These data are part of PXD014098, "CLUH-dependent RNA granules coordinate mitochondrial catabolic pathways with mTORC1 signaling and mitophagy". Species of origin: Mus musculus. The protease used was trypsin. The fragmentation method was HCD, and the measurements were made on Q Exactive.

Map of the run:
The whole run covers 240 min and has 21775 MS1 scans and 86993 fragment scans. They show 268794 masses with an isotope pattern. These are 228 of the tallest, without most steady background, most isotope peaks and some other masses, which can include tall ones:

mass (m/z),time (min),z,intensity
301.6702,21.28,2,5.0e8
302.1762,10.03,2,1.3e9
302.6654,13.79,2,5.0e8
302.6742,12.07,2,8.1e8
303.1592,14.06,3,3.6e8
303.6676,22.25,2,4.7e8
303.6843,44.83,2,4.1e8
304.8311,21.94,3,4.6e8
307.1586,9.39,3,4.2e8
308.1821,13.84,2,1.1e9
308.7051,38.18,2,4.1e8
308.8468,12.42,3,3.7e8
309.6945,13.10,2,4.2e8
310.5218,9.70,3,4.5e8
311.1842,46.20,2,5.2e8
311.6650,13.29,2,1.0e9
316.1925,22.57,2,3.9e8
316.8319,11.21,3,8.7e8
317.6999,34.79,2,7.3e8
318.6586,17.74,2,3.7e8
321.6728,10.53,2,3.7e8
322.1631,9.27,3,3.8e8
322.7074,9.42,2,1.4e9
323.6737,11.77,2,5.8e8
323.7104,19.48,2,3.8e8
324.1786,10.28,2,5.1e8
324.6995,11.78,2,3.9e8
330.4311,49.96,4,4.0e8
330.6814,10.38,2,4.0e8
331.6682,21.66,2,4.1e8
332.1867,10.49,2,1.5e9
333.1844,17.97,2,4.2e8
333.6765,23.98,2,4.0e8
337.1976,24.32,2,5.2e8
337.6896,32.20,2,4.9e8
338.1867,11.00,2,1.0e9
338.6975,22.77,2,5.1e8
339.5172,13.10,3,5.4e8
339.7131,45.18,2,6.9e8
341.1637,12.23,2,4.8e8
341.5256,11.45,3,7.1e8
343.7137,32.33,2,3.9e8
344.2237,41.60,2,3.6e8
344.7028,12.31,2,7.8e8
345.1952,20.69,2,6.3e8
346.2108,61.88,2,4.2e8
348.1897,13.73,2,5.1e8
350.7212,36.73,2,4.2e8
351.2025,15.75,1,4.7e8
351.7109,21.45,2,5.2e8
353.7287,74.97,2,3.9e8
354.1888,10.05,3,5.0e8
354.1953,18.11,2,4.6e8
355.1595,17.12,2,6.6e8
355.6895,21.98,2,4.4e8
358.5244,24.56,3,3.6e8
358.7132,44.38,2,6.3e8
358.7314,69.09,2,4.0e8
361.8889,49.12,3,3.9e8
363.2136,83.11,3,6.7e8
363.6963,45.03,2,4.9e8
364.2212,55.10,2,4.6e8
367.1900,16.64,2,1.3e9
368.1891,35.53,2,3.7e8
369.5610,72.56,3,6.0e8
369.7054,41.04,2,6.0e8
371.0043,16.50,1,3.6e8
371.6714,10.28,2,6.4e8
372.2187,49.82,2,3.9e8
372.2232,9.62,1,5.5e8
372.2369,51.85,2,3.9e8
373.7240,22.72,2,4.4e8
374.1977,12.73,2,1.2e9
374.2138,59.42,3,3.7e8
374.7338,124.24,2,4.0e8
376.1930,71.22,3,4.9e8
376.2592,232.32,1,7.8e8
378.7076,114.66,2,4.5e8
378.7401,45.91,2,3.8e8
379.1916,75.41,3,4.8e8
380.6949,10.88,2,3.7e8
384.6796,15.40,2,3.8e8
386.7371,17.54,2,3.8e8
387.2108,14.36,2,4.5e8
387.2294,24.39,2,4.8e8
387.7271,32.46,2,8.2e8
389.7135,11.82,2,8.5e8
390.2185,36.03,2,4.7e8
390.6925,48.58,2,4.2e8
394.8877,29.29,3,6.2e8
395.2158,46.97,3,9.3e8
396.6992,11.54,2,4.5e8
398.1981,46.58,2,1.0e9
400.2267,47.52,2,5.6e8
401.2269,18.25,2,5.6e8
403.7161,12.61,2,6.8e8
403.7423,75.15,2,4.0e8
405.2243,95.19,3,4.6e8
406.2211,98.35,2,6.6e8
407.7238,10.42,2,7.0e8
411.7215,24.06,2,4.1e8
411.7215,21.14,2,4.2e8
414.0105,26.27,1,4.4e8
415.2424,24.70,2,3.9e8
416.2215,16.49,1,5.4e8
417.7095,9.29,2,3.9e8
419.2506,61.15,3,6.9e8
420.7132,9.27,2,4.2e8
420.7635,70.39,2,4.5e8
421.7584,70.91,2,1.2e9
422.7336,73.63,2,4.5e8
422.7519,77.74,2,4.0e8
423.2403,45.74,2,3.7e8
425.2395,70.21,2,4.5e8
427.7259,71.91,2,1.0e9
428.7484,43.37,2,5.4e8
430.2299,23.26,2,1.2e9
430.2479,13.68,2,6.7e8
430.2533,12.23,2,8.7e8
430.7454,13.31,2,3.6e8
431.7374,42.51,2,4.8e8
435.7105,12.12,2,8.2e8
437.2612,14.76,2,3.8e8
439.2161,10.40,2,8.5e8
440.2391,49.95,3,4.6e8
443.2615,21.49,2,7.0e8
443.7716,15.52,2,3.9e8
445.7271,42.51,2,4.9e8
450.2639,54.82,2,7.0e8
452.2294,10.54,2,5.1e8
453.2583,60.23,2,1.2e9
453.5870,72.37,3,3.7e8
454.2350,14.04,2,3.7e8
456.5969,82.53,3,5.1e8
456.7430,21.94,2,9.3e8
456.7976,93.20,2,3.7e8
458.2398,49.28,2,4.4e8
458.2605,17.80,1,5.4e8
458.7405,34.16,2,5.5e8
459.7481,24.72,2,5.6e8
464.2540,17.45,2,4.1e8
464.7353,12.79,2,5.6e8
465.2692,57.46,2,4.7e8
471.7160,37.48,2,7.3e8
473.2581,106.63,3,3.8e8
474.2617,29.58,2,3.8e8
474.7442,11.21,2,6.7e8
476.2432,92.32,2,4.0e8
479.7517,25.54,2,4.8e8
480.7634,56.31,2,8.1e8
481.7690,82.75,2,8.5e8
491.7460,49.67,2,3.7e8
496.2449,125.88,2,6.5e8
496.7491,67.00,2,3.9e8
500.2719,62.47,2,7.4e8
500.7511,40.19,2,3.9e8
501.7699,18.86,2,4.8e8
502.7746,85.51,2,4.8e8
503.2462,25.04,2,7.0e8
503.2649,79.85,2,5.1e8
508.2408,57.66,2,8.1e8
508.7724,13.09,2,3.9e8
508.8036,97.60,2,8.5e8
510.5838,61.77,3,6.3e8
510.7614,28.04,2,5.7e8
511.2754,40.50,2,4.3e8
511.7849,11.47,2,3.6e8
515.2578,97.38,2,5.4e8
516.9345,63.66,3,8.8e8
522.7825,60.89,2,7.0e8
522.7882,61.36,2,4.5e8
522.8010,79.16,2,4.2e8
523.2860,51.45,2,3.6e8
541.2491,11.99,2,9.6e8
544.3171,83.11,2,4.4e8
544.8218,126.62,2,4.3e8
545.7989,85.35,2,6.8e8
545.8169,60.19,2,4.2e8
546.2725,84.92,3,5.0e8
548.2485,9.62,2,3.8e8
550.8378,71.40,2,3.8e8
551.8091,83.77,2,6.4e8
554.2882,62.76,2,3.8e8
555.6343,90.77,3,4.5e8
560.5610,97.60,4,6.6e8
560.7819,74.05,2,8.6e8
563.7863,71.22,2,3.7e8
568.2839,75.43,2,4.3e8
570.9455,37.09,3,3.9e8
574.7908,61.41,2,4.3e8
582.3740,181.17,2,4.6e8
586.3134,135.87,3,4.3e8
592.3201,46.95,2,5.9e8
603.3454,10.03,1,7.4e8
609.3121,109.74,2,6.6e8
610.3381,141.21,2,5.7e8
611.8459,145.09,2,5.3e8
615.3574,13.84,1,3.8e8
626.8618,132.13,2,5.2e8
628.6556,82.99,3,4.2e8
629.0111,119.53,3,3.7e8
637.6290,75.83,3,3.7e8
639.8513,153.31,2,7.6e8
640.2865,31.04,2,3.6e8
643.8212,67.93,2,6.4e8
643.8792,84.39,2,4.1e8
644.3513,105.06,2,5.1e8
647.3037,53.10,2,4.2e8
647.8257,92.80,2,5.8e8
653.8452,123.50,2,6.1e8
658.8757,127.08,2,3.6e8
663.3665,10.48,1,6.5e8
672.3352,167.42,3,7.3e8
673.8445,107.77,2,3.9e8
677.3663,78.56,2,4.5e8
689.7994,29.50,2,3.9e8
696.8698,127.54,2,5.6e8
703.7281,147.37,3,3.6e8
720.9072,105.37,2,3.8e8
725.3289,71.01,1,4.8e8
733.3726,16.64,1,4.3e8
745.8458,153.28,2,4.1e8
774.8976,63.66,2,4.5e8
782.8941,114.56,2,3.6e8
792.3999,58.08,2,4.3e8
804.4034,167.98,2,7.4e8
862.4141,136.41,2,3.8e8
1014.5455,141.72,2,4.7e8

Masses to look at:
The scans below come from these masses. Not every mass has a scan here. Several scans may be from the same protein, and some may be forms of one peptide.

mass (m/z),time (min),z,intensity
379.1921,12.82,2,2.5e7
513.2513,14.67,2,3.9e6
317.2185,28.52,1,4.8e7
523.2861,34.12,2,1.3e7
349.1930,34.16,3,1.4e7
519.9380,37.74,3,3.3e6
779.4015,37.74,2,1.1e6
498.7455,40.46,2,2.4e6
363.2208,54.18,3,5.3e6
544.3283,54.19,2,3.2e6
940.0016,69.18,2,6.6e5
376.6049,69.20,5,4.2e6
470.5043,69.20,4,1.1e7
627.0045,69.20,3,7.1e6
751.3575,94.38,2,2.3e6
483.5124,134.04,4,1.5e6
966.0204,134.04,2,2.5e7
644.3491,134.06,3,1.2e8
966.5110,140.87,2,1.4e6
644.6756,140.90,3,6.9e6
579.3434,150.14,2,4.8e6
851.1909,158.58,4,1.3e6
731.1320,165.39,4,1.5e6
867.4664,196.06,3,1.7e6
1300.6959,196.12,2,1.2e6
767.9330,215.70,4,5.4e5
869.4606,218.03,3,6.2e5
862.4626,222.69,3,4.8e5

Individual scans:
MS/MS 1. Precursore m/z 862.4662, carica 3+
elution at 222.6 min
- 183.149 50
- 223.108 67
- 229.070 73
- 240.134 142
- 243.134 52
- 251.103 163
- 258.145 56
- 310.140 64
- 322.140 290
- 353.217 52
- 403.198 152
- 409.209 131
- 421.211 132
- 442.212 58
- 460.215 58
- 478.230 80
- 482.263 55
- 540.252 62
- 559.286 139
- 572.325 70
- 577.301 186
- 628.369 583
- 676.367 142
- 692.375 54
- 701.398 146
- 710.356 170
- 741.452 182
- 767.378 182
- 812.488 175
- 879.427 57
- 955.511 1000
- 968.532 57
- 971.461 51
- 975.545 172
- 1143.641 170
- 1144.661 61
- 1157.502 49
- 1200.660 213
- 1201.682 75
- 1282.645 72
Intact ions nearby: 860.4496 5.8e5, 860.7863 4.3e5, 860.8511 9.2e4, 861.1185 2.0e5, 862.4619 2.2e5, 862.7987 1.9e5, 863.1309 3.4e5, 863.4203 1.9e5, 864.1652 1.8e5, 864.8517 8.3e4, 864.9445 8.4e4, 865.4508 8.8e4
Ranked matches:
- SYAVVGVPPDVMGIGPAYAIPAALQ[Deamidated]K, 0.85
- another sequence or form, 0.15
Explained peaks:
- 183.149 50 = unknown
- 223.108 67 = a2
- 229.070 73 = unknown
- 240.134 142 = int(PAA)
- 243.134 52 = int(LQ[Deamidated])
- 251.103 163 = b2
- 258.145 56 = y2-18
- 310.140 64 = int(PPD)
- 322.140 290 = b3
- 353.217 52 = int(VGVP)
- 403.198 152 = b4-18
- 409.209 131 = int(VPPD)
- 421.211 132 = b4
- 442.212 58 = unknown
- 460.215 58 = unknown
- 478.230 80 = unknown
- 482.263 55 = int(PAALQ[Deamidated])
- 540.252 62 = int(PPDVM)
- 559.286 139 = b6-18
- 572.325 70 = y11^2
- 577.301 186 = b6
- 628.369 583 = y6
- 676.367 142 = b7
- 692.375 54 = unknown
- 701.398 146 = unknown
- 710.356 170 = unknown
- 741.452 182 = y7
- 767.378 182 = unknown
- 812.488 175 = y8
- 879.427 57 = unknown
- 955.511 1000 = y19^2
- 968.532 57 = unknown
- 971.461 51 = unknown
- 975.545 172 = y9
- 1143.641 170 = y11
- 1144.661 61 = unknown
- 1157.502 49 = unknown
- 1200.660 213 = y12
- 1201.682 75 = unknown
- 1282.645 72 = unknown

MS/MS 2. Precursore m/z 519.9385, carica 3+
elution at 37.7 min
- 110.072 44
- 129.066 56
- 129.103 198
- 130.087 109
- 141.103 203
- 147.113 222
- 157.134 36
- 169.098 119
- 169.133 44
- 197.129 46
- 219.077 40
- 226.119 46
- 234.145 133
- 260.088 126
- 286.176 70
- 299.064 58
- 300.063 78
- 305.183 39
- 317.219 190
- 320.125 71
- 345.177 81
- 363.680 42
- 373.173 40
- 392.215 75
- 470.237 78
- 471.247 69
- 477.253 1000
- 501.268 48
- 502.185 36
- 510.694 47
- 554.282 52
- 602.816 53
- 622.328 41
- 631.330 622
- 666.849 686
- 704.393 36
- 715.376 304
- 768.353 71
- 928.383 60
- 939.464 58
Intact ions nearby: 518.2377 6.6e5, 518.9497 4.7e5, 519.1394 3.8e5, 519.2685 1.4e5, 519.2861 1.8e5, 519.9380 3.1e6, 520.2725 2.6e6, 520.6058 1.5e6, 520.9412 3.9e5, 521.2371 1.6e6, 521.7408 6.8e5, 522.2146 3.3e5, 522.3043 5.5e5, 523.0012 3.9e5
Ranked matches:
- GAPAGSARADAAAVSASK, 0.99
Explained peaks:
- 110.072 44 = unknown
- 129.066 56 = b2
- 129.103 198 = y1-18
- 130.087 109 = y1-17
- 141.103 203 = int(AP-28)
- 147.113 222 = y1
- 157.134 36 = unknown
- 169.098 119 = int(AP)
- 169.133 44 = unknown
- 197.129 46 = unknown
- 219.077 40 = unknown
- 226.119 46 = b3
- 234.145 133 = y2
- 260.088 126 = unknown
- 286.176 70 = unknown
- 299.064 58 = unknown
- 300.063 78 = unknown
- 305.183 39 = y3
- 317.219 190 = unknown
- 320.125 71 = unknown
- 345.177 81 = int(VSAS)
- 363.680 42 = unknown
- 373.173 40 = unknown
- 392.215 75 = y4
- 470.237 78 = unknown
- 471.247 69 = unknown
- 477.253 1000 = y16^3
- 501.268 48 = unknown
- 502.185 36 = unknown
- 510.694 47 = unknown
- 554.282 52 = unknown
- 602.816 53 = y13^2
- 622.328 41 = y14-18^2
- 631.330 622 = y14^2
- 666.849 686 = y15^2
- 704.393 36 = y8
- 715.376 304 = y16^2
- 768.353 71 = unknown
- 928.383 60 = unknown
- 939.464 58 = unknown

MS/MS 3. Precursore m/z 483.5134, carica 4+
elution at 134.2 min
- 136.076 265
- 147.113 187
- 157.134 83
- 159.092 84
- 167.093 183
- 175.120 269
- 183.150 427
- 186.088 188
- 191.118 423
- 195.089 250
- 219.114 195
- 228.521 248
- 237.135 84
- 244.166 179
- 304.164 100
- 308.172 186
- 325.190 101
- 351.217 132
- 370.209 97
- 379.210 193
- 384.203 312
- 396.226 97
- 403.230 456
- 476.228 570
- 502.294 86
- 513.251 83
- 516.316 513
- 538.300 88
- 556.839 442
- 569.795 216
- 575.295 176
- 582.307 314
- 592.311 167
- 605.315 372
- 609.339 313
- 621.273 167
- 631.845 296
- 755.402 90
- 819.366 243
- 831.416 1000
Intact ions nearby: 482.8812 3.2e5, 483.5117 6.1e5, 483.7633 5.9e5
Ranked matches:
- VNPLGGAIALGHPLGC[Carbamidomethyl]TGAR, 0.90
Explained peaks:
- 136.076 265 = unknown
- 147.113 187 = unknown
- 157.134 83 = unknown
- 159.092 84 = unknown
- 167.093 183 = unknown
- 175.120 269 = y1
- 183.150 427 = unknown
- 186.088 188 = int(GGA)
- 191.118 423 = unknown
- 195.089 250 = unknown
- 219.114 195 = unknown
- 228.521 248 = unknown
- 237.135 84 = unknown
- 244.166 179 = unknown
- 304.164 100 = unknown
- 308.172 186 = int(LGH)
- 325.190 101 = int(NPL)
- 351.217 132 = unknown
- 370.209 97 = unknown
- 379.210 193 = int(ALGH)
- 384.203 312 = unknown
- 396.226 97 = int(PLGGA)
- 403.230 456 = unknown
- 476.228 570 = y9-17^2
- 502.294 86 = unknown
- 513.251 83 = y10^2
- 516.316 513 = unknown
- 538.300 88 = b6
- 556.839 442 = unknown
- 569.795 216 = y11^2
- 575.295 176 = unknown
- 582.307 314 = unknown
- 592.311 167 = b7-17
- 605.315 372 = y12^2
- 609.339 313 = b7
- 621.273 167 = y6
- 631.845 296 = unknown
- 755.402 90 = b16-18^2
- 819.366 243 = unknown
- 831.416 1000 = y8

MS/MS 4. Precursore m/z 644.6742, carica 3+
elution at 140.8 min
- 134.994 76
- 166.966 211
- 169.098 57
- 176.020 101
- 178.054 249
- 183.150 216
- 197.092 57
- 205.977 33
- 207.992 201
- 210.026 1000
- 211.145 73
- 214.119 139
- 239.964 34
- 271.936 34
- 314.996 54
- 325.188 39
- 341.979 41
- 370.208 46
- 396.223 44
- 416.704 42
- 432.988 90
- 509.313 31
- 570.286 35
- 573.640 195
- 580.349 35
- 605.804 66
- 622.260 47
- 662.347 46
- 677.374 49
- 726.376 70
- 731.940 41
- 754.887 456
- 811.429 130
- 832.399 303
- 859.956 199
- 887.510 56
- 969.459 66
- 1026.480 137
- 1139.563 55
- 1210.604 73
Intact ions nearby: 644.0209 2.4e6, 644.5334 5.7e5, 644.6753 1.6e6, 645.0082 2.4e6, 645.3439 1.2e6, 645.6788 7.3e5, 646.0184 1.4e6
Ranked matches: no confident match

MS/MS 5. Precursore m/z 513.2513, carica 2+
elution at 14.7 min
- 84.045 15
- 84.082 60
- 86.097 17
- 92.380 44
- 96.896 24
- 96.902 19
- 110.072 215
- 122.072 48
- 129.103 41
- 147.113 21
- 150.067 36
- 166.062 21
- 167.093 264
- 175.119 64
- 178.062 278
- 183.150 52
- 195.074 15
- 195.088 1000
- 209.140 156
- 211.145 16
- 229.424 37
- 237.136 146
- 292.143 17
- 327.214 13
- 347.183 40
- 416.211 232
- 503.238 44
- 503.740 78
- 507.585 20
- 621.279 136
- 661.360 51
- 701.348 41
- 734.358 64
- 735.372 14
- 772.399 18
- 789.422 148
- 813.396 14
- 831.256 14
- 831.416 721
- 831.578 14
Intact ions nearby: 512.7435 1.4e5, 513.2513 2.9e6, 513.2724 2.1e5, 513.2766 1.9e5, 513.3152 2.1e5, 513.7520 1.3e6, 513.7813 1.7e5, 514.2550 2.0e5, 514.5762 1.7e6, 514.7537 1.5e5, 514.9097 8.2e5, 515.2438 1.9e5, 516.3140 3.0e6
Compared with scan 3, this peptide measures about 905.54 Da lighter. The peaks in common include scan 3's y1, y6 and y8.
Ranked matches:
- GHPLGC[Carbamidomethyl]TGAR, 0.75
- another sequence or form, 0.25
Explained peaks:
- 84.045 15 = unknown
- 84.082 60 = unknown
- 86.097 17 = imm L/I
- 92.380 44 = unknown
- 96.896 24 = unknown
- 96.902 19 = unknown
- 110.072 215 = imm H
- 122.072 48 = unknown
- 129.103 41 = unknown
- 147.113 21 = unknown
- 150.067 36 = unknown
- 166.062 21 = unknown
- 167.093 264 = a2
- 175.119 64 = y1
- 178.062 278 = unknown
- 183.150 52 = int(PL-28)
- 195.074 15 = unknown
- 195.088 1000 = b2
- 209.140 156 = unknown
- 211.145 16 = int(PL)
- 229.424 37 = unknown
- 237.136 146 = unknown
- 292.143 17 = b3
- 327.214 13 = unknown
- 347.183 40 = unknown
- 416.211 232 = y8^2
- 503.238 44 = unknown
- 503.740 78 = unknown
- 507.585 20 = unknown
- 621.279 136 = y6
- 661.360 51 = unknown
- 701.348 41 = unknown
- 734.358 64 = y7
- 735.372 14 = unknown
- 772.399 18 = unknown
- 789.422 148 = unknown
- 813.396 14 = unknown
- 831.256 14 = unknown
- 831.416 721 = y8
- 831.578 14 = unknown

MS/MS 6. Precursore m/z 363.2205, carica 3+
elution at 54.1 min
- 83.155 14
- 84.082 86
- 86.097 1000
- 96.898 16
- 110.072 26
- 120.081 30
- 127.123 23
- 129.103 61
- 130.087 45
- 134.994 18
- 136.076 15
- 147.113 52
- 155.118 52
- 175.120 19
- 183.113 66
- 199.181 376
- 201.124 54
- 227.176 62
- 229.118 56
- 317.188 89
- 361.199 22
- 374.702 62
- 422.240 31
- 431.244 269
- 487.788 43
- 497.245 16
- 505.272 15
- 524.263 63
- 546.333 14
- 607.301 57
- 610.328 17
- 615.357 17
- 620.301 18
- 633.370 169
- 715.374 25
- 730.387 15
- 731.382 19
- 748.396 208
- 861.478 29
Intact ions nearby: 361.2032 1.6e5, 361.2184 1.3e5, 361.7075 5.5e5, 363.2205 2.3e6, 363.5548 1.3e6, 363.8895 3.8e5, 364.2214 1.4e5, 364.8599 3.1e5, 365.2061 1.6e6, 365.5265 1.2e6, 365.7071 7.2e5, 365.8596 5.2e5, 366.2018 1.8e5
Ranked matches:
- LILDSARATK, 0.99
Explained peaks:
- 83.155 14 = unknown
- 84.082 86 = imm K-17
- 86.097 1000 = imm L/I
- 96.898 16 = unknown
- 110.072 26 = unknown
- 120.081 30 = unknown
- 127.123 23 = unknown
- 129.103 61 = y1-18
- 130.087 45 = y1-17
- 134.994 18 = unknown
- 136.076 15 = unknown
- 147.113 52 = y1
- 155.118 52 = unknown
- 175.120 19 = unknown
- 183.113 66 = unknown
- 199.181 376 = a2
- 201.124 54 = int(LD-28)
- 227.176 62 = b2
- 229.118 56 = int(LD)
- 317.188 89 = y6^2
- 361.199 22 = unknown
- 374.702 62 = y7^2
- 422.240 31 = y8-18^2
- 431.244 269 = y8^2
- 487.788 43 = y9^2
- 497.245 16 = unknown
- 505.272 15 = unknown
- 524.263 63 = unknown
- 546.333 14 = y5
- 607.301 57 = unknown
- 610.328 17 = unknown
- 615.357 17 = y6-18
- 620.301 18 = unknown
- 633.370 169 = y6
- 715.374 25 = unknown
- 730.387 15 = y7-18
- 731.382 19 = unknown
- 748.396 208 = y7
- 861.478 29 = y8

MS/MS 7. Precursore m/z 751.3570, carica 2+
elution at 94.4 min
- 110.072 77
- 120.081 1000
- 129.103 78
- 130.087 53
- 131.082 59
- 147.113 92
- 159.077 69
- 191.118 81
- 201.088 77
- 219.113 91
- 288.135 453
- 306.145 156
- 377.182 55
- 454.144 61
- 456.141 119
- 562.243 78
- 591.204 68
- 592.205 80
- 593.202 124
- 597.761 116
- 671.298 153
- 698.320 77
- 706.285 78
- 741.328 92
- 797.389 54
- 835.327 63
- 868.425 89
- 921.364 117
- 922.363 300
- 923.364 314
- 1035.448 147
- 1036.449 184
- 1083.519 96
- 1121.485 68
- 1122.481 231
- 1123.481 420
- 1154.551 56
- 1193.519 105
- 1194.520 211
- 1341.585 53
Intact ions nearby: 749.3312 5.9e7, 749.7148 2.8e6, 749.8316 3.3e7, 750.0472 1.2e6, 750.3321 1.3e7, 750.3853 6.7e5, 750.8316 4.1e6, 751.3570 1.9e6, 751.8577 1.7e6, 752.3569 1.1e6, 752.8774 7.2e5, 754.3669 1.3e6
Ranked matches:
- EAFASQAVYC[Carbamidomethyl]VEK, 0.95
Explained peaks:
- 110.072 77 = unknown
- 120.081 1000 = imm F
- 129.103 78 = y1-18
- 130.087 53 = y1-17
- 131.082 59 = unknown
- 147.113 92 = y1
- 159.077 69 = unknown
- 191.118 81 = unknown
- 201.088 77 = b2
- 219.113 91 = unknown
- 288.135 453 = int(FAS-18)
- 306.145 156 = int(FAS)
- 377.182 55 = int(AFAS)
- 454.144 61 = unknown
- 456.141 119 = unknown
- 562.243 78 = unknown
- 591.204 68 = unknown
- 592.205 80 = unknown
- 593.202 124 = unknown
- 597.761 116 = unknown
- 671.298 153 = unknown
- 698.320 77 = y5
- 706.285 78 = unknown
- 741.328 92 = unknown
- 797.389 54 = y6
- 835.327 63 = unknown
- 868.425 89 = y7
- 921.364 117 = unknown
- 922.363 300 = unknown
- 923.364 314 = unknown
- 1035.448 147 = unknown
- 1036.449 184 = unknown
- 1083.519 96 = y9
- 1121.485 68 = unknown
- 1122.481 231 = unknown
- 1123.481 420 = unknown
- 1154.551 56 = y10
- 1193.519 105 = unknown
- 1194.520 211 = unknown
- 1341.585 53 = unknown

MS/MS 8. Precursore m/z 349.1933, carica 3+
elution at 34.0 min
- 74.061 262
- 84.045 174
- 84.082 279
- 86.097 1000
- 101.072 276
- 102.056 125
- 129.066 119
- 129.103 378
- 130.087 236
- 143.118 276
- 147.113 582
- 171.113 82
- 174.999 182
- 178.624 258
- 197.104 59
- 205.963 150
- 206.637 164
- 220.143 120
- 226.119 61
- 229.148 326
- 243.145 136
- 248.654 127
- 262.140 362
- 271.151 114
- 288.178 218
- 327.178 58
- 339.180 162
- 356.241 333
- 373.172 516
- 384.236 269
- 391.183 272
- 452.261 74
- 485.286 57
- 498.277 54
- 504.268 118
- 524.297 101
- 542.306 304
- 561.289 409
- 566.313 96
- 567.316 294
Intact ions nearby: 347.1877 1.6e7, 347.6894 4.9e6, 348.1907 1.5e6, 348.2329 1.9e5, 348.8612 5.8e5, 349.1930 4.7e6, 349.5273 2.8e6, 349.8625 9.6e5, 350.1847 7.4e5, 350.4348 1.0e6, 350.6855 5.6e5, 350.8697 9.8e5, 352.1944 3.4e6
Ranked matches:
- GRGITGIEDK, 0.99
Explained peaks:
- 74.061 262 = y1^2
- 84.045 174 = imm E-18
- 84.082 279 = imm K-17
- 86.097 1000 = imm L/I
- 101.072 276 = unknown
- 102.056 125 = imm E
- 129.066 119 = unknown
- 129.103 378 = y1-18
- 130.087 236 = y1-17
- 143.118 276 = int(GI-28)
- 147.113 582 = y1
- 171.113 82 = int(GI)
- 174.999 182 = unknown
- 178.624 258 = unknown
- 197.104 59 = b2-17
- 205.963 150 = unknown
- 206.637 164 = unknown
- 220.143 120 = unknown
- 226.119 61 = unknown
- 229.148 326 = unknown
- 243.145 136 = b5^2
- 248.654 127 = unknown
- 262.140 362 = y2
- 271.151 114 = b3
- 288.178 218 = unknown
- 327.178 58 = unknown
- 339.180 162 = unknown
- 356.241 333 = a4
- 373.172 516 = y3-18
- 384.236 269 = b4
- 391.183 272 = y3
- 452.261 74 = unknown
- 485.286 57 = b5
- 498.277 54 = unknown
- 504.268 118 = y4
- 524.297 101 = b6-18
- 542.306 304 = b6
- 561.289 409 = y5
- 566.313 96 = unknown
- 567.316 294 = unknown

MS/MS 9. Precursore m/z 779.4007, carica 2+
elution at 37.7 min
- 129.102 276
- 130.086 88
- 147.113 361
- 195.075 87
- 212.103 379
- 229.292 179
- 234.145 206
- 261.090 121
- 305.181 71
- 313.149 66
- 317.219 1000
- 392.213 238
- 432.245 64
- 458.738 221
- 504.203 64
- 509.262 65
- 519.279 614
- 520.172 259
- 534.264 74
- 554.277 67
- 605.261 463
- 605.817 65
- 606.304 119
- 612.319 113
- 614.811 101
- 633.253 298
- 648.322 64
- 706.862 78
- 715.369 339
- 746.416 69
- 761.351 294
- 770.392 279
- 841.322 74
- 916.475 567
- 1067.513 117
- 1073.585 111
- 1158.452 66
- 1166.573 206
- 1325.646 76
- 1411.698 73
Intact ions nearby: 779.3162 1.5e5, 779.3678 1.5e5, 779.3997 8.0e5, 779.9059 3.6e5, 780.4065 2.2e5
The same neutral mass as scan 2, in a different charge state and at about the same time. Recurring here: that scan's y1, y2, y3, y4 and y16^2.
Ranked matches:
- GAPAGSARADAAAVSASK, 0.90
Explained peaks:
- 129.102 276 = y1-18
- 130.086 88 = y1-17
- 147.113 361 = y1
- 195.075 87 = unknown
- 212.103 379 = unknown
- 229.292 179 = unknown
- 234.145 206 = y2
- 261.090 121 = unknown
- 305.181 71 = y3
- 313.149 66 = int(PAGS)
- 317.219 1000 = unknown
- 392.213 238 = y4
- 432.245 64 = unknown
- 458.738 221 = unknown
- 504.203 64 = unknown
- 509.262 65 = unknown
- 519.279 614 = unknown
- 520.172 259 = unknown
- 534.264 74 = b13^2
- 554.277 67 = unknown
- 605.261 463 = unknown
- 605.817 65 = unknown
- 606.304 119 = unknown
- 612.319 113 = unknown
- 614.811 101 = unknown
- 633.253 298 = unknown
- 648.322 64 = unknown
- 706.862 78 = y16-17^2
- 715.369 339 = y16^2
- 746.416 69 = unknown
- 761.351 294 = unknown
- 770.392 279 = p-18^2
- 841.322 74 = unknown
- 916.475 567 = unknown
- 1067.513 117 = b13
- 1073.585 111 = unknown
- 1158.452 66 = unknown
- 1166.573 206 = unknown
- 1325.646 76 = unknown
- 1411.698 73 = b17

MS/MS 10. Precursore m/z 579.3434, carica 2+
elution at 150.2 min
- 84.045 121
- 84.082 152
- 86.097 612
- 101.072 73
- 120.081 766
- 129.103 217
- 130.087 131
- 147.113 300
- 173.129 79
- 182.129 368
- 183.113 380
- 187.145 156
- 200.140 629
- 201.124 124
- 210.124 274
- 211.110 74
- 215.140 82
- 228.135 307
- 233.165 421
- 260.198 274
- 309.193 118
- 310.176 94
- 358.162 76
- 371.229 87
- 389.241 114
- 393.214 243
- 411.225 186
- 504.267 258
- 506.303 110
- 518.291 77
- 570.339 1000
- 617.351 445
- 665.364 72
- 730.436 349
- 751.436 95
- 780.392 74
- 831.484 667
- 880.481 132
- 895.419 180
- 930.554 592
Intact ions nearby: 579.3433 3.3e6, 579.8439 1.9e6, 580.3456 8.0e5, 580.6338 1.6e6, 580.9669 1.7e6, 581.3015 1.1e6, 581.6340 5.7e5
Ranked matches:
- QVVTLLN[Deamidated]ELK, 0.99
Explained peaks:
- 84.045 121 = imm E-18
- 84.082 152 = imm K-17
- 86.097 612 = imm L/I
- 101.072 73 = a1
- 120.081 766 = unknown
- 129.103 217 = y1-18
- 130.087 131 = y1-17
- 147.113 300 = y1
- 173.129 79 = int(VT-28)
- 182.129 368 = unknown
- 183.113 380 = int(VT-18)
- 187.145 156 = int(TL-28)
- 200.140 629 = a2
- 201.124 124 = int(VT)
- 210.124 274 = b2-18
- 211.110 74 = b2-17
- 215.140 82 = int(TL)
- 228.135 307 = b2
- 233.165 421 = unknown
- 260.198 274 = y2
- 309.193 118 = b3-18
- 310.176 94 = b3-17
- 358.162 76 = int(LN[Deamidated]E)
- 371.229 87 = y3-18
- 389.241 114 = y3
- 393.214 243 = unknown
- 411.225 186 = b4-17
- 504.267 258 = y4
- 506.303 110 = unknown
- 518.291 77 = unknown
- 570.339 1000 = p-18^2
- 617.351 445 = y5
- 665.364 72 = unknown
- 730.436 349 = y6
- 751.436 95 = b7-18
- 780.392 74 = unknown
- 831.484 667 = y7
- 880.481 132 = b8-18
- 895.419 180 = unknown
- 930.554 592 = y8

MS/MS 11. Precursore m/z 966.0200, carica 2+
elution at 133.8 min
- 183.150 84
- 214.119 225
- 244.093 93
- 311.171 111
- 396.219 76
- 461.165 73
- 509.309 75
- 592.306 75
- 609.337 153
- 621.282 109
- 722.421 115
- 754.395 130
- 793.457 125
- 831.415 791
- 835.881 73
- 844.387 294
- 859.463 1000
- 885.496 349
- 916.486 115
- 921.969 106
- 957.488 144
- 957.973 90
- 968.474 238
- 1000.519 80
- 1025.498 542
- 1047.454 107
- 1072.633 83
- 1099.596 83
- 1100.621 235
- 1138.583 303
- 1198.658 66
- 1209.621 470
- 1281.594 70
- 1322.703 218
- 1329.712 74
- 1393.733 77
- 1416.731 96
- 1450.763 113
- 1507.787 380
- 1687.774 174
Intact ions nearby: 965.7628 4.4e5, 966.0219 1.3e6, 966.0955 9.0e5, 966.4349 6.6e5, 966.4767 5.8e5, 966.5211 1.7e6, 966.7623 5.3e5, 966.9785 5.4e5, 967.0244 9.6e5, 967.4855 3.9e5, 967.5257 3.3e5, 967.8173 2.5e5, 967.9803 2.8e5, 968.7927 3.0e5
The same neutral mass as scan 3, in a different charge state and at about the same time. Shared peaks include that scan's b7, y6 and y8.
Ranked matches:
- VNPLGGAIALGHPLGC[Carbamidomethyl]TGAR, 0.99
Explained peaks:
- 183.150 84 = unknown
- 214.119 225 = b2
- 244.093 93 = unknown
- 311.171 111 = b3
- 396.219 76 = unknown
- 461.165 73 = unknown
- 509.309 75 = int(PLGGAI)
- 592.306 75 = b7-17
- 609.337 153 = b7
- 621.282 109 = y6
- 722.421 115 = b8
- 754.395 130 = y16^2
- 793.457 125 = b9
- 831.415 791 = y8
- 835.881 73 = unknown
- 844.387 294 = unknown
- 859.463 1000 = y18^2
- 885.496 349 = unknown
- 916.486 115 = y19^2
- 921.969 106 = unknown
- 957.488 144 = unknown
- 957.973 90 = unknown
- 968.474 238 = y9
- 1000.519 80 = unknown
- 1025.498 542 = y10
- 1047.454 107 = unknown
- 1072.633 83 = a12
- 1099.596 83 = unknown
- 1100.621 235 = b12
- 1138.583 303 = y11
- 1198.658 66 = unknown
- 1209.621 470 = y12
- 1281.594 70 = unknown
- 1322.703 218 = y13
- 1329.712 74 = unknown
- 1393.733 77 = y14
- 1416.731 96 = unknown
- 1450.763 113 = y15
- 1507.787 380 = y16
- 1687.774 174 = unknown
Probable co-eluting peptide: ASYGHSMVVDPWGTVVAR, charge 2, m/z 966.48; its peaks: y8 885.496, y9 1000.519, b10 1047.454, y10 1099.596, y11 1198.658, y13 1416.731

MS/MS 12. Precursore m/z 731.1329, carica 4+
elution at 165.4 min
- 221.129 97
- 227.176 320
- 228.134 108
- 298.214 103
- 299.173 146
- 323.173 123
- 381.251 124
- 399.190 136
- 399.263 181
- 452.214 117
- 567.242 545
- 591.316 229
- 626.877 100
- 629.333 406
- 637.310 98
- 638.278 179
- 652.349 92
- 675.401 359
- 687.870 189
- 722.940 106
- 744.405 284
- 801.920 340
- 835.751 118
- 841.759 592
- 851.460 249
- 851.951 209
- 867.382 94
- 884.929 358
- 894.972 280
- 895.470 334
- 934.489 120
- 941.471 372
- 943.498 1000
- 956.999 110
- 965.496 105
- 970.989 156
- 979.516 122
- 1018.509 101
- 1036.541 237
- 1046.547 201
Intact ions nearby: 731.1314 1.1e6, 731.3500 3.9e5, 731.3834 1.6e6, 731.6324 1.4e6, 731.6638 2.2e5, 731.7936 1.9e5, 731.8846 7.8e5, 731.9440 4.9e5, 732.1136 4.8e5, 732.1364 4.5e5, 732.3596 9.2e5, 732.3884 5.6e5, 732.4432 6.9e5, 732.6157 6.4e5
Ranked matches:
- ILATPPQEDAPSVDIANIRMPTPPSYK, 0.90
Explained peaks:
- 221.129 97 = unknown
- 227.176 320 = b2
- 228.134 108 = int(NI)
- 298.214 103 = b3
- 299.173 146 = int(IAN)
- 323.173 123 = int(PPQ)
- 381.251 124 = b4-18
- 399.190 136 = int(PSVD)
- 399.263 181 = b4
- 452.214 117 = y8-17^2
- 567.242 545 = int(PPQED)
- 591.316 229 = y5
- 626.877 100 = unknown
- 629.333 406 = y17^3
- 637.310 98 = unknown
- 638.278 179 = int(PPQEDA)
- 652.349 92 = y11^2
- 675.401 359 = unknown
- 687.870 189 = y12^2
- 722.940 106 = unknown
- 744.405 284 = y13^2
- 801.920 340 = y14^2
- 835.751 118 = unknown
- 841.759 592 = y23^3
- 851.460 249 = y15^2
- 851.951 209 = unknown
- 867.382 94 = unknown
- 884.929 358 = unknown
- 894.972 280 = y16^2
- 895.470 334 = y16^2+i
- 934.489 120 = y17-18^2
- 941.471 372 = unknown
- 943.498 1000 = y17^2
- 956.999 110 = unknown
- 965.496 105 = b9
- 970.989 156 = unknown
- 979.516 122 = unknown
- 1018.509 101 = unknown
- 1036.541 237 = b10
- 1046.547 201 = unknown

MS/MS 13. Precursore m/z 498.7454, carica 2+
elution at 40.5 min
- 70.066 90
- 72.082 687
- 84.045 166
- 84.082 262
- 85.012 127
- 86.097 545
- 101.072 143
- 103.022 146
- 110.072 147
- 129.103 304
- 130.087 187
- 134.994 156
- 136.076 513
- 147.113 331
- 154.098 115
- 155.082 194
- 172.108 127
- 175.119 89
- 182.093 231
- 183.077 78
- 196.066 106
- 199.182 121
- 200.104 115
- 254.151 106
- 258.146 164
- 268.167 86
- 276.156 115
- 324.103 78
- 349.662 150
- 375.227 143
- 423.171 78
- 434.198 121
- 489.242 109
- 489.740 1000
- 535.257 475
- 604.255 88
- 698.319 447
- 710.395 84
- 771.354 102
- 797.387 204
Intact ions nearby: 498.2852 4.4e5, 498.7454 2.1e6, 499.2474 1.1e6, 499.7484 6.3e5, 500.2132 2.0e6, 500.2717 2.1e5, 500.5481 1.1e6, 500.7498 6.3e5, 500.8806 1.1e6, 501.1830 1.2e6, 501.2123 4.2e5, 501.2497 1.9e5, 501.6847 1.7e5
Compared with scan 7, this peptide measures about 505.22 Da lighter. Recurring here: that scan's y1, y5 and y6.
Ranked matches:
- QAVYC[Carbamidomethyl]VEK, 0.99
Explained peaks:
- 70.066 90 = unknown
- 72.082 687 = imm V
- 84.045 166 = imm E-18
- 84.082 262 = imm K-17
- 85.012 127 = unknown
- 86.097 545 = unknown
- 101.072 143 = a1
- 103.022 146 = unknown
- 110.072 147 = unknown
- 129.103 304 = y1-18
- 130.087 187 = y1-17
- 134.994 156 = unknown
- 136.076 513 = imm Y
- 147.113 331 = y1
- 154.098 115 = unknown
- 155.082 194 = unknown
- 172.108 127 = a2
- 175.119 89 = unknown
- 182.093 231 = b2-18
- 183.077 78 = b2-17
- 196.066 106 = unknown
- 199.182 121 = unknown
- 200.104 115 = b2
- 254.151 106 = unknown
- 258.146 164 = y2-18
- 268.167 86 = unknown
- 276.156 115 = y2
- 324.103 78 = int(YC[Carbamidomethyl])
- 349.662 150 = y5^2
- 375.227 143 = y3
- 423.171 78 = int(VYC[Carbamidomethyl])
- 434.198 121 = unknown
- 489.242 109 = unknown
- 489.740 1000 = p-18^2
- 535.257 475 = y4
- 604.255 88 = b5-18
- 698.319 447 = y5
- 710.395 84 = unknown
- 771.354 102 = unknown
- 797.387 204 = y6

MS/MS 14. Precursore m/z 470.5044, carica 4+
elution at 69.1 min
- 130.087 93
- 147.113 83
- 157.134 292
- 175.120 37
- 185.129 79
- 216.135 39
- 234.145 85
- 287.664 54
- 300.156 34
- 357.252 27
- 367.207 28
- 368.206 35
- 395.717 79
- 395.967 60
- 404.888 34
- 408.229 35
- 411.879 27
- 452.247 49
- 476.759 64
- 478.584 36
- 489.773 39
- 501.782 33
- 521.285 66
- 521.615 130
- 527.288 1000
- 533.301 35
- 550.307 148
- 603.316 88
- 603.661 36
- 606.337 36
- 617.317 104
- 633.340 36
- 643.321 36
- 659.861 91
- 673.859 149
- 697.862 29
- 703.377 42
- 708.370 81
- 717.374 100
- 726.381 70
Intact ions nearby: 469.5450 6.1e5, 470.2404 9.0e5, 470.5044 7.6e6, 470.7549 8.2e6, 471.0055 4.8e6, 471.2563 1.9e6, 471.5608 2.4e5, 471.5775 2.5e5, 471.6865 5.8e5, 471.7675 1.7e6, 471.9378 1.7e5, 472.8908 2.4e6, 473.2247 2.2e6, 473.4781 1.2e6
Ranked matches:
- ALDPRNPHNDRFVLSK, 0.90
Explained peaks:
- 130.087 93 = y1-17
- 147.113 83 = y1
- 157.134 292 = a2
- 175.120 37 = unknown
- 185.129 79 = b2
- 216.135 39 = y2-18
- 234.145 85 = y2
- 287.664 54 = unknown
- 300.156 34 = b3
- 357.252 27 = unknown
- 367.207 28 = unknown
- 368.206 35 = int(PRN)
- 395.717 79 = y13^4
- 395.967 60 = y13^4+i
- 404.888 34 = y10^3
- 408.229 35 = unknown
- 411.879 27 = unknown
- 452.247 49 = unknown
- 476.759 64 = unknown
- 478.584 36 = unknown
- 489.773 39 = y8^2
- 501.782 33 = unknown
- 521.285 66 = unknown
- 521.615 130 = unknown
- 527.288 1000 = y13^3
- 533.301 35 = unknown
- 550.307 148 = unknown
- 603.316 88 = unknown
- 603.661 36 = unknown
- 606.337 36 = unknown
- 617.317 104 = unknown
- 633.340 36 = unknown
- 643.321 36 = unknown
- 659.861 91 = unknown
- 673.859 149 = unknown
- 697.862 29 = unknown
- 703.377 42 = unknown
- 708.370 81 = unknown
- 717.374 100 = unknown
- 726.381 70 = unknown

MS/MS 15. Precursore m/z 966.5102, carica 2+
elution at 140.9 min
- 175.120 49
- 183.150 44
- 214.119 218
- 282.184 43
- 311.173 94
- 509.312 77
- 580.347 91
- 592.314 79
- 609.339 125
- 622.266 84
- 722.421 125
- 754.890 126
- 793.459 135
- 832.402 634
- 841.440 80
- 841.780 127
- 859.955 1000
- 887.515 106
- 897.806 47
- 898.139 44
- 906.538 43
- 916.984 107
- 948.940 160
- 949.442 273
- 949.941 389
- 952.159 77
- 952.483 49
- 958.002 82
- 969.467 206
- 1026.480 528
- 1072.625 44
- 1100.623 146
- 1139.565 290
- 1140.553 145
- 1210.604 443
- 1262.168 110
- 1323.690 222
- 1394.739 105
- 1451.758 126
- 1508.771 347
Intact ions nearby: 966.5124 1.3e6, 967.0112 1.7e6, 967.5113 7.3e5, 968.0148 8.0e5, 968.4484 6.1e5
Ranked matches: unidentified

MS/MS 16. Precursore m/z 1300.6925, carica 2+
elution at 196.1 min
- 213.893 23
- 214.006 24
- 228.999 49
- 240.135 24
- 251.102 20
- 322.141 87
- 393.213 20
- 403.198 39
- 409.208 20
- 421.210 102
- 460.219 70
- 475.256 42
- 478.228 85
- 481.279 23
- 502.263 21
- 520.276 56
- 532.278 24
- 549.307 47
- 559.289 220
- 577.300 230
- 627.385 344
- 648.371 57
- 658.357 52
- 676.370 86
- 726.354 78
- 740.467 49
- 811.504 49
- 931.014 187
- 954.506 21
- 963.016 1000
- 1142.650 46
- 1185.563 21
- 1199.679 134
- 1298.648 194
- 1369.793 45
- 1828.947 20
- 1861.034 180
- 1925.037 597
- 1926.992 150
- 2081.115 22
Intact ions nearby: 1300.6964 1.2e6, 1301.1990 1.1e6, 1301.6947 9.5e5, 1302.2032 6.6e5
Compared with scan 1, this peptide measures about 14.99 Da heavier. The peaks in common include that scan's b2, b3, b4, b6 and b7. Moved by the same mass, divided by the ion's charge: scan 1's y19^2 to 963.016.
Ranked matches:
- SYAVVGVPPDVM[Oxidation]GIGPAYAIPAALQK, 0.90
Explained peaks:
- 213.893 23 = unknown
- 214.006 24 = unknown
- 228.999 49 = unknown
- 240.135 24 = int(PAA)
- 251.102 20 = b2
- 322.141 87 = b3
- 393.213 20 = a4
- 403.198 39 = b4-18
- 409.208 20 = int(VPPD)
- 421.210 102 = b4
- 460.219 70 = unknown
- 475.256 42 = unknown
- 478.228 85 = unknown
- 481.279 23 = int(PAALQ)
- 502.263 21 = b5-18
- 520.276 56 = b5
- 532.278 24 = unknown
- 549.307 47 = a6
- 559.289 220 = b6-18
- 577.300 230 = b6
- 627.385 344 = y6
- 648.371 57 = y13-17^2
- 658.357 52 = b7-18
- 676.370 86 = b7
- 726.354 78 = unknown
- 740.467 49 = y7
- 811.504 49 = y8
- 931.014 187 = y19-64^2
- 954.506 21 = y19-17^2
- 963.016 1000 = y19^2
- 1142.650 46 = y11
- 1185.563 21 = unknown
- 1199.679 134 = y12
- 1298.648 194 = unknown
- 1369.793 45 = y14
- 1828.947 20 = unknown
- 1861.034 180 = y19-64
- 1925.037 597 = y19
- 1926.992 150 = unknown
- 2081.115 22 = y21

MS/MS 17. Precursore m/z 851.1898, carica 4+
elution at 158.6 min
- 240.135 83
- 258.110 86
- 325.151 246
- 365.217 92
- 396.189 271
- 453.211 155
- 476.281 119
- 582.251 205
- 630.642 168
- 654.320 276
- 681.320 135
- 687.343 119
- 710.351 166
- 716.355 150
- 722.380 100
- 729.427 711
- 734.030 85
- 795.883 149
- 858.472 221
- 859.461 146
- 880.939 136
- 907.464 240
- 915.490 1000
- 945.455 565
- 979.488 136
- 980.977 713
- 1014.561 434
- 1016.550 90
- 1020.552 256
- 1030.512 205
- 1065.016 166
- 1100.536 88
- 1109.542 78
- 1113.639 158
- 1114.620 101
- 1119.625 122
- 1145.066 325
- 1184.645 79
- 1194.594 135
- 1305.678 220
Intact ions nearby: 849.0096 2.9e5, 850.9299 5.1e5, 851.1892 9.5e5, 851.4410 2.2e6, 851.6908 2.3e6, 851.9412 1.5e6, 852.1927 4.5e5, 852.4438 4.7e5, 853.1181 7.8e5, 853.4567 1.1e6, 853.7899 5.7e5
Ranked matches:
- GRILTVEDHYYEGGIGEAVSAAVVGEPGVTVTR, 0.90
Explained peaks:
- 240.135 83 = unknown
- 258.110 86 = int(GEA)
- 325.151 246 = unknown
- 365.217 92 = y7^2
- 396.189 271 = unknown
- 453.211 155 = unknown
- 476.281 119 = y4
- 582.251 205 = unknown
- 630.642 168 = b17^3
- 654.320 276 = b18^3
- 681.320 135 = unknown
- 687.343 119 = b19^3
- 710.351 166 = unknown
- 716.355 150 = b20^3
- 722.380 100 = unknown
- 729.427 711 = y7
- 734.030 85 = unknown
- 795.883 149 = b14^2
- 858.472 221 = y8
- 859.461 146 = unknown
- 880.939 136 = b16^2
- 907.464 240 = unknown
- 915.490 1000 = y9
- 945.455 565 = b17^2
- 979.488 136 = unknown
- 980.977 713 = b18^2
- 1014.561 434 = y10
- 1016.550 90 = unknown
- 1020.552 256 = unknown
- 1030.512 205 = b19^2
- 1065.016 166 = b20-18^2
- 1100.536 88 = b21-18^2
- 1109.542 78 = b21^2
- 1113.639 158 = y11
- 1114.620 101 = unknown
- 1119.625 122 = unknown
- 1145.066 325 = b22^2
- 1184.645 79 = unknown
- 1194.594 135 = b23^2
- 1305.678 220 = unknown

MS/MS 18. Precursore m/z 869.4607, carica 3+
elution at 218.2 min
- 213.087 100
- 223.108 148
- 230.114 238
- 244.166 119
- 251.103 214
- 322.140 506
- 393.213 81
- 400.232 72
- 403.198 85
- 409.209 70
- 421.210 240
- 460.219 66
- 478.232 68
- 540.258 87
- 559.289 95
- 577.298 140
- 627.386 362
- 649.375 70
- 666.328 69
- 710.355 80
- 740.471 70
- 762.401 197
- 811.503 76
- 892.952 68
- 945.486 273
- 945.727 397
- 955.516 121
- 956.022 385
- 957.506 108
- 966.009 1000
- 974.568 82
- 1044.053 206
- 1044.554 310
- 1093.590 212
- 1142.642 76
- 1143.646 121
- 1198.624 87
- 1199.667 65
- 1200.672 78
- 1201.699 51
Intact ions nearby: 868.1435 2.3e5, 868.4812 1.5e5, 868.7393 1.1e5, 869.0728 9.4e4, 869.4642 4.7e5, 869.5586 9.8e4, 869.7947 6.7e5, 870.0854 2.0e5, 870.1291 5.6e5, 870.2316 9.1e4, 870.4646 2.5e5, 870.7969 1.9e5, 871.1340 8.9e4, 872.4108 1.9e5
Ranked matches:
- SYAVVGVPPDVMGIGPAYAIPAALQK + a sodium ion in place of a proton (+21.982 Da) (site open), 0.40
- another sequence or form, 0.60
Explained peaks:
- 213.087 100 = unknown
- 223.108 148 = a2
- 230.114 238 = unknown
- 244.166 119 = unknown
- 251.103 214 = b2
- 322.140 506 = b3
- 393.213 81 = a4
- 400.232 72 = unknown
- 403.198 85 = b4-18
- 409.209 70 = unknown
- 421.210 240 = b4
- 460.219 66 = unknown
- 478.232 68 = unknown
- 540.258 87 = unknown
- 559.289 95 = b6-18
- 577.298 140 = b6
- 627.386 362 = y6
- 649.375 70 = unknown
- 666.328 69 = unknown
- 710.355 80 = unknown
- 740.471 70 = y7
- 762.401 197 = unknown
- 811.503 76 = y8
- 892.952 68 = unknown
- 945.486 273 = unknown
- 945.727 397 = unknown
- 955.516 121 = unknown
- 956.022 385 = unknown
- 957.506 108 = y19-17^2
- 966.009 1000 = y19^2
- 974.568 82 = y9
- 1044.053 206 = y21^2
- 1044.554 310 = y21^2+i
- 1093.590 212 = y22^2
- 1142.642 76 = unknown
- 1143.646 121 = unknown
- 1198.624 87 = unknown
- 1199.667 65 = y12
- 1200.672 78 = y12+i
- 1201.699 51 = unknown

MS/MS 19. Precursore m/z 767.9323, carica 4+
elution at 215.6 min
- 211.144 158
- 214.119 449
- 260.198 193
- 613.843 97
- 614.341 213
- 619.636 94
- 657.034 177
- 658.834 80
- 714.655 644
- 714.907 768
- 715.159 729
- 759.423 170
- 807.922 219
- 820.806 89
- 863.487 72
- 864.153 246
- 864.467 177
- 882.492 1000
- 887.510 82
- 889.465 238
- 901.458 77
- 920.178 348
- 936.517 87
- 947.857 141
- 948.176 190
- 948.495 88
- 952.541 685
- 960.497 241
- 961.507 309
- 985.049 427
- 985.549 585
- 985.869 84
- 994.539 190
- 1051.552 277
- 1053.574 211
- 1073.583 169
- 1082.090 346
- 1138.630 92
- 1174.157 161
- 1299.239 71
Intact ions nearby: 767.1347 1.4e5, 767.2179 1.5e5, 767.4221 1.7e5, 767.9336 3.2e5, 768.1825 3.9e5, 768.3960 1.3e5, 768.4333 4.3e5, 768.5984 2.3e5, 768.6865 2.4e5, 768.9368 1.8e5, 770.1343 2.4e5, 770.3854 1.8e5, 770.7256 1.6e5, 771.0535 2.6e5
Against scan 3, the neutral mass is about 1137.68 Da heavier. Moved by the same mass, divided by the ion's charge: that scan's y10^2 to 1082.090 (y20^2 here), y11^2 to 1138.630 (y21^2 here), y12^2 to 1174.157 (y22^2 here).
Ranked matches:
- VNPLGGAIALGHPLGC[Carbamidomethyl]TGARQVVTLLNELK, 0.90
Explained peaks:
- 211.144 158 = int(PL)
- 214.119 449 = b2
- 260.198 193 = y2
- 613.843 97 = unknown
- 614.341 213 = unknown
- 619.636 94 = unknown
- 657.034 177 = y18^3
- 658.834 80 = unknown
- 714.655 644 = y28^4
- 714.907 768 = y28^4+i
- 715.159 729 = y28^4+2i
- 759.423 170 = y21^3
- 807.922 219 = unknown
- 820.806 89 = y23^3
- 863.487 72 = y25^3
- 864.153 246 = unknown
- 864.467 177 = unknown
- 882.492 1000 = y26^3
- 887.510 82 = unknown
- 889.465 238 = unknown
- 901.458 77 = unknown
- 920.178 348 = y27^3
- 936.517 87 = y17^2
- 947.857 141 = unknown
- 948.176 190 = unknown
- 948.495 88 = b20-17^2
- 952.541 685 = y28^3
- 960.497 241 = unknown
- 961.507 309 = unknown
- 985.049 427 = y18^2
- 985.549 585 = y18^2+i
- 985.869 84 = unknown
- 994.539 190 = unknown
- 1051.552 277 = unknown
- 1053.574 211 = y19^2
- 1073.583 169 = y20-17^2
- 1082.090 346 = y20^2
- 1138.630 92 = y21^2
- 1174.157 161 = y22^2
- 1299.239 71 = unknown

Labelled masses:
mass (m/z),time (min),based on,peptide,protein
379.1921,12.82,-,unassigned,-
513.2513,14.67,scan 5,GHPLGC[Carbamidomethyl]TGAR (uncertain),"Acaa1b (or a close relative), if the peptide is right"
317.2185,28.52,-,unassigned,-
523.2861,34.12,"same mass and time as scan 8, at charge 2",GRGITGIEDK,Tkt
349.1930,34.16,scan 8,GRGITGIEDK,Tkt
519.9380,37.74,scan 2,GAPAGSARADAAAVSASK,Dut
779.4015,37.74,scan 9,GAPAGSARADAAAVSASK,Dut
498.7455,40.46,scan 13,QAVYC[Carbamidomethyl]VEK,Acaa1b (or a close relative)
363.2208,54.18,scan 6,LILDSARATK,Tkt
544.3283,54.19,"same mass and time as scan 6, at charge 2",LILDSARATK,Tkt
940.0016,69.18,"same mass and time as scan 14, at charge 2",ALDPRNPHNDRFVLSK,Tkt
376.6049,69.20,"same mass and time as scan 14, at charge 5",ALDPRNPHNDRFVLSK,Tkt
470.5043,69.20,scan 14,ALDPRNPHNDRFVLSK,Tkt
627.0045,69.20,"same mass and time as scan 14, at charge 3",ALDPRNPHNDRFVLSK,Tkt
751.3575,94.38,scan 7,EAFASQAVYC[Carbamidomethyl]VEK,Acaa1b (or a close relative)
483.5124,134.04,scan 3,VNPLGGAIALGHPLGC[Carbamidomethyl]TGAR,Acaa1b (or a close relative)
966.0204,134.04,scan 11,VNPLGGAIALGHPLGC[Carbamidomethyl]TGAR,Acaa1b (or a close relative)
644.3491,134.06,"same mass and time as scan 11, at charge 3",VNPLGGAIALGHPLGC[Carbamidomethyl]TGAR,Acaa1b (or a close relative)
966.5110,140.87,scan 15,unassigned,-
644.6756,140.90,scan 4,unassigned,-
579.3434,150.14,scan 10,QVVTLLN[Deamidated]ELK,Acaa1b (or a close relative)
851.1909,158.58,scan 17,GRILTVEDHYYEGGIGEAVSAAVVGEPGVTVTR,Tkt
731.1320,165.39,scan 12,ILATPPQEDAPSVDIANIRMPTPPSYK,Tkt
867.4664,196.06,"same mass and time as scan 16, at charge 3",SYAVVGVPPDVM[Oxidation]GIGPAYAIPAALQK,Acaa1b (or a close relative)
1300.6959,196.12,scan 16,SYAVVGVPPDVM[Oxidation]GIGPAYAIPAALQK,Acaa1b (or a close relative)
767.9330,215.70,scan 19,VNPLGGAIALGHPLGC[Carbamidomethyl]TGARQVVTLLNELK,Acaa1b (or a close relative)
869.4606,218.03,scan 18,SYAVVGVPPDVMGIGPAYAIPAALQK + a sodium ion in place of a proton (+21.982 Da) (site open) (only a guess),"Acaa1b (or a close relative), if the peptide is right"
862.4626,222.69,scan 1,SYAVVGVPPDVMGIGPAYAIPAALQ[Deamidated]K,Acaa1b (or a close relative)

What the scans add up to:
- Scans 1, 3, 7, 10, 11, 13, 16 and 19: 6 peptides of 3-ketoacyl-CoA thiolase B, peroxisomal (Acaa1b, Q8VCH0). These scans cover residues 306-331, 346-358 and 366-395 of its 424 residues. Each could also come from a close relative. Scans 5 and 18 may belong here too.
- Scans 6, 8, 12, 14 and 17: 5 peptides of Transketolase (Tkt, P40142). These scans cover residues 60-75, 245-254, 284-310 and 544-586 of its 623 residues.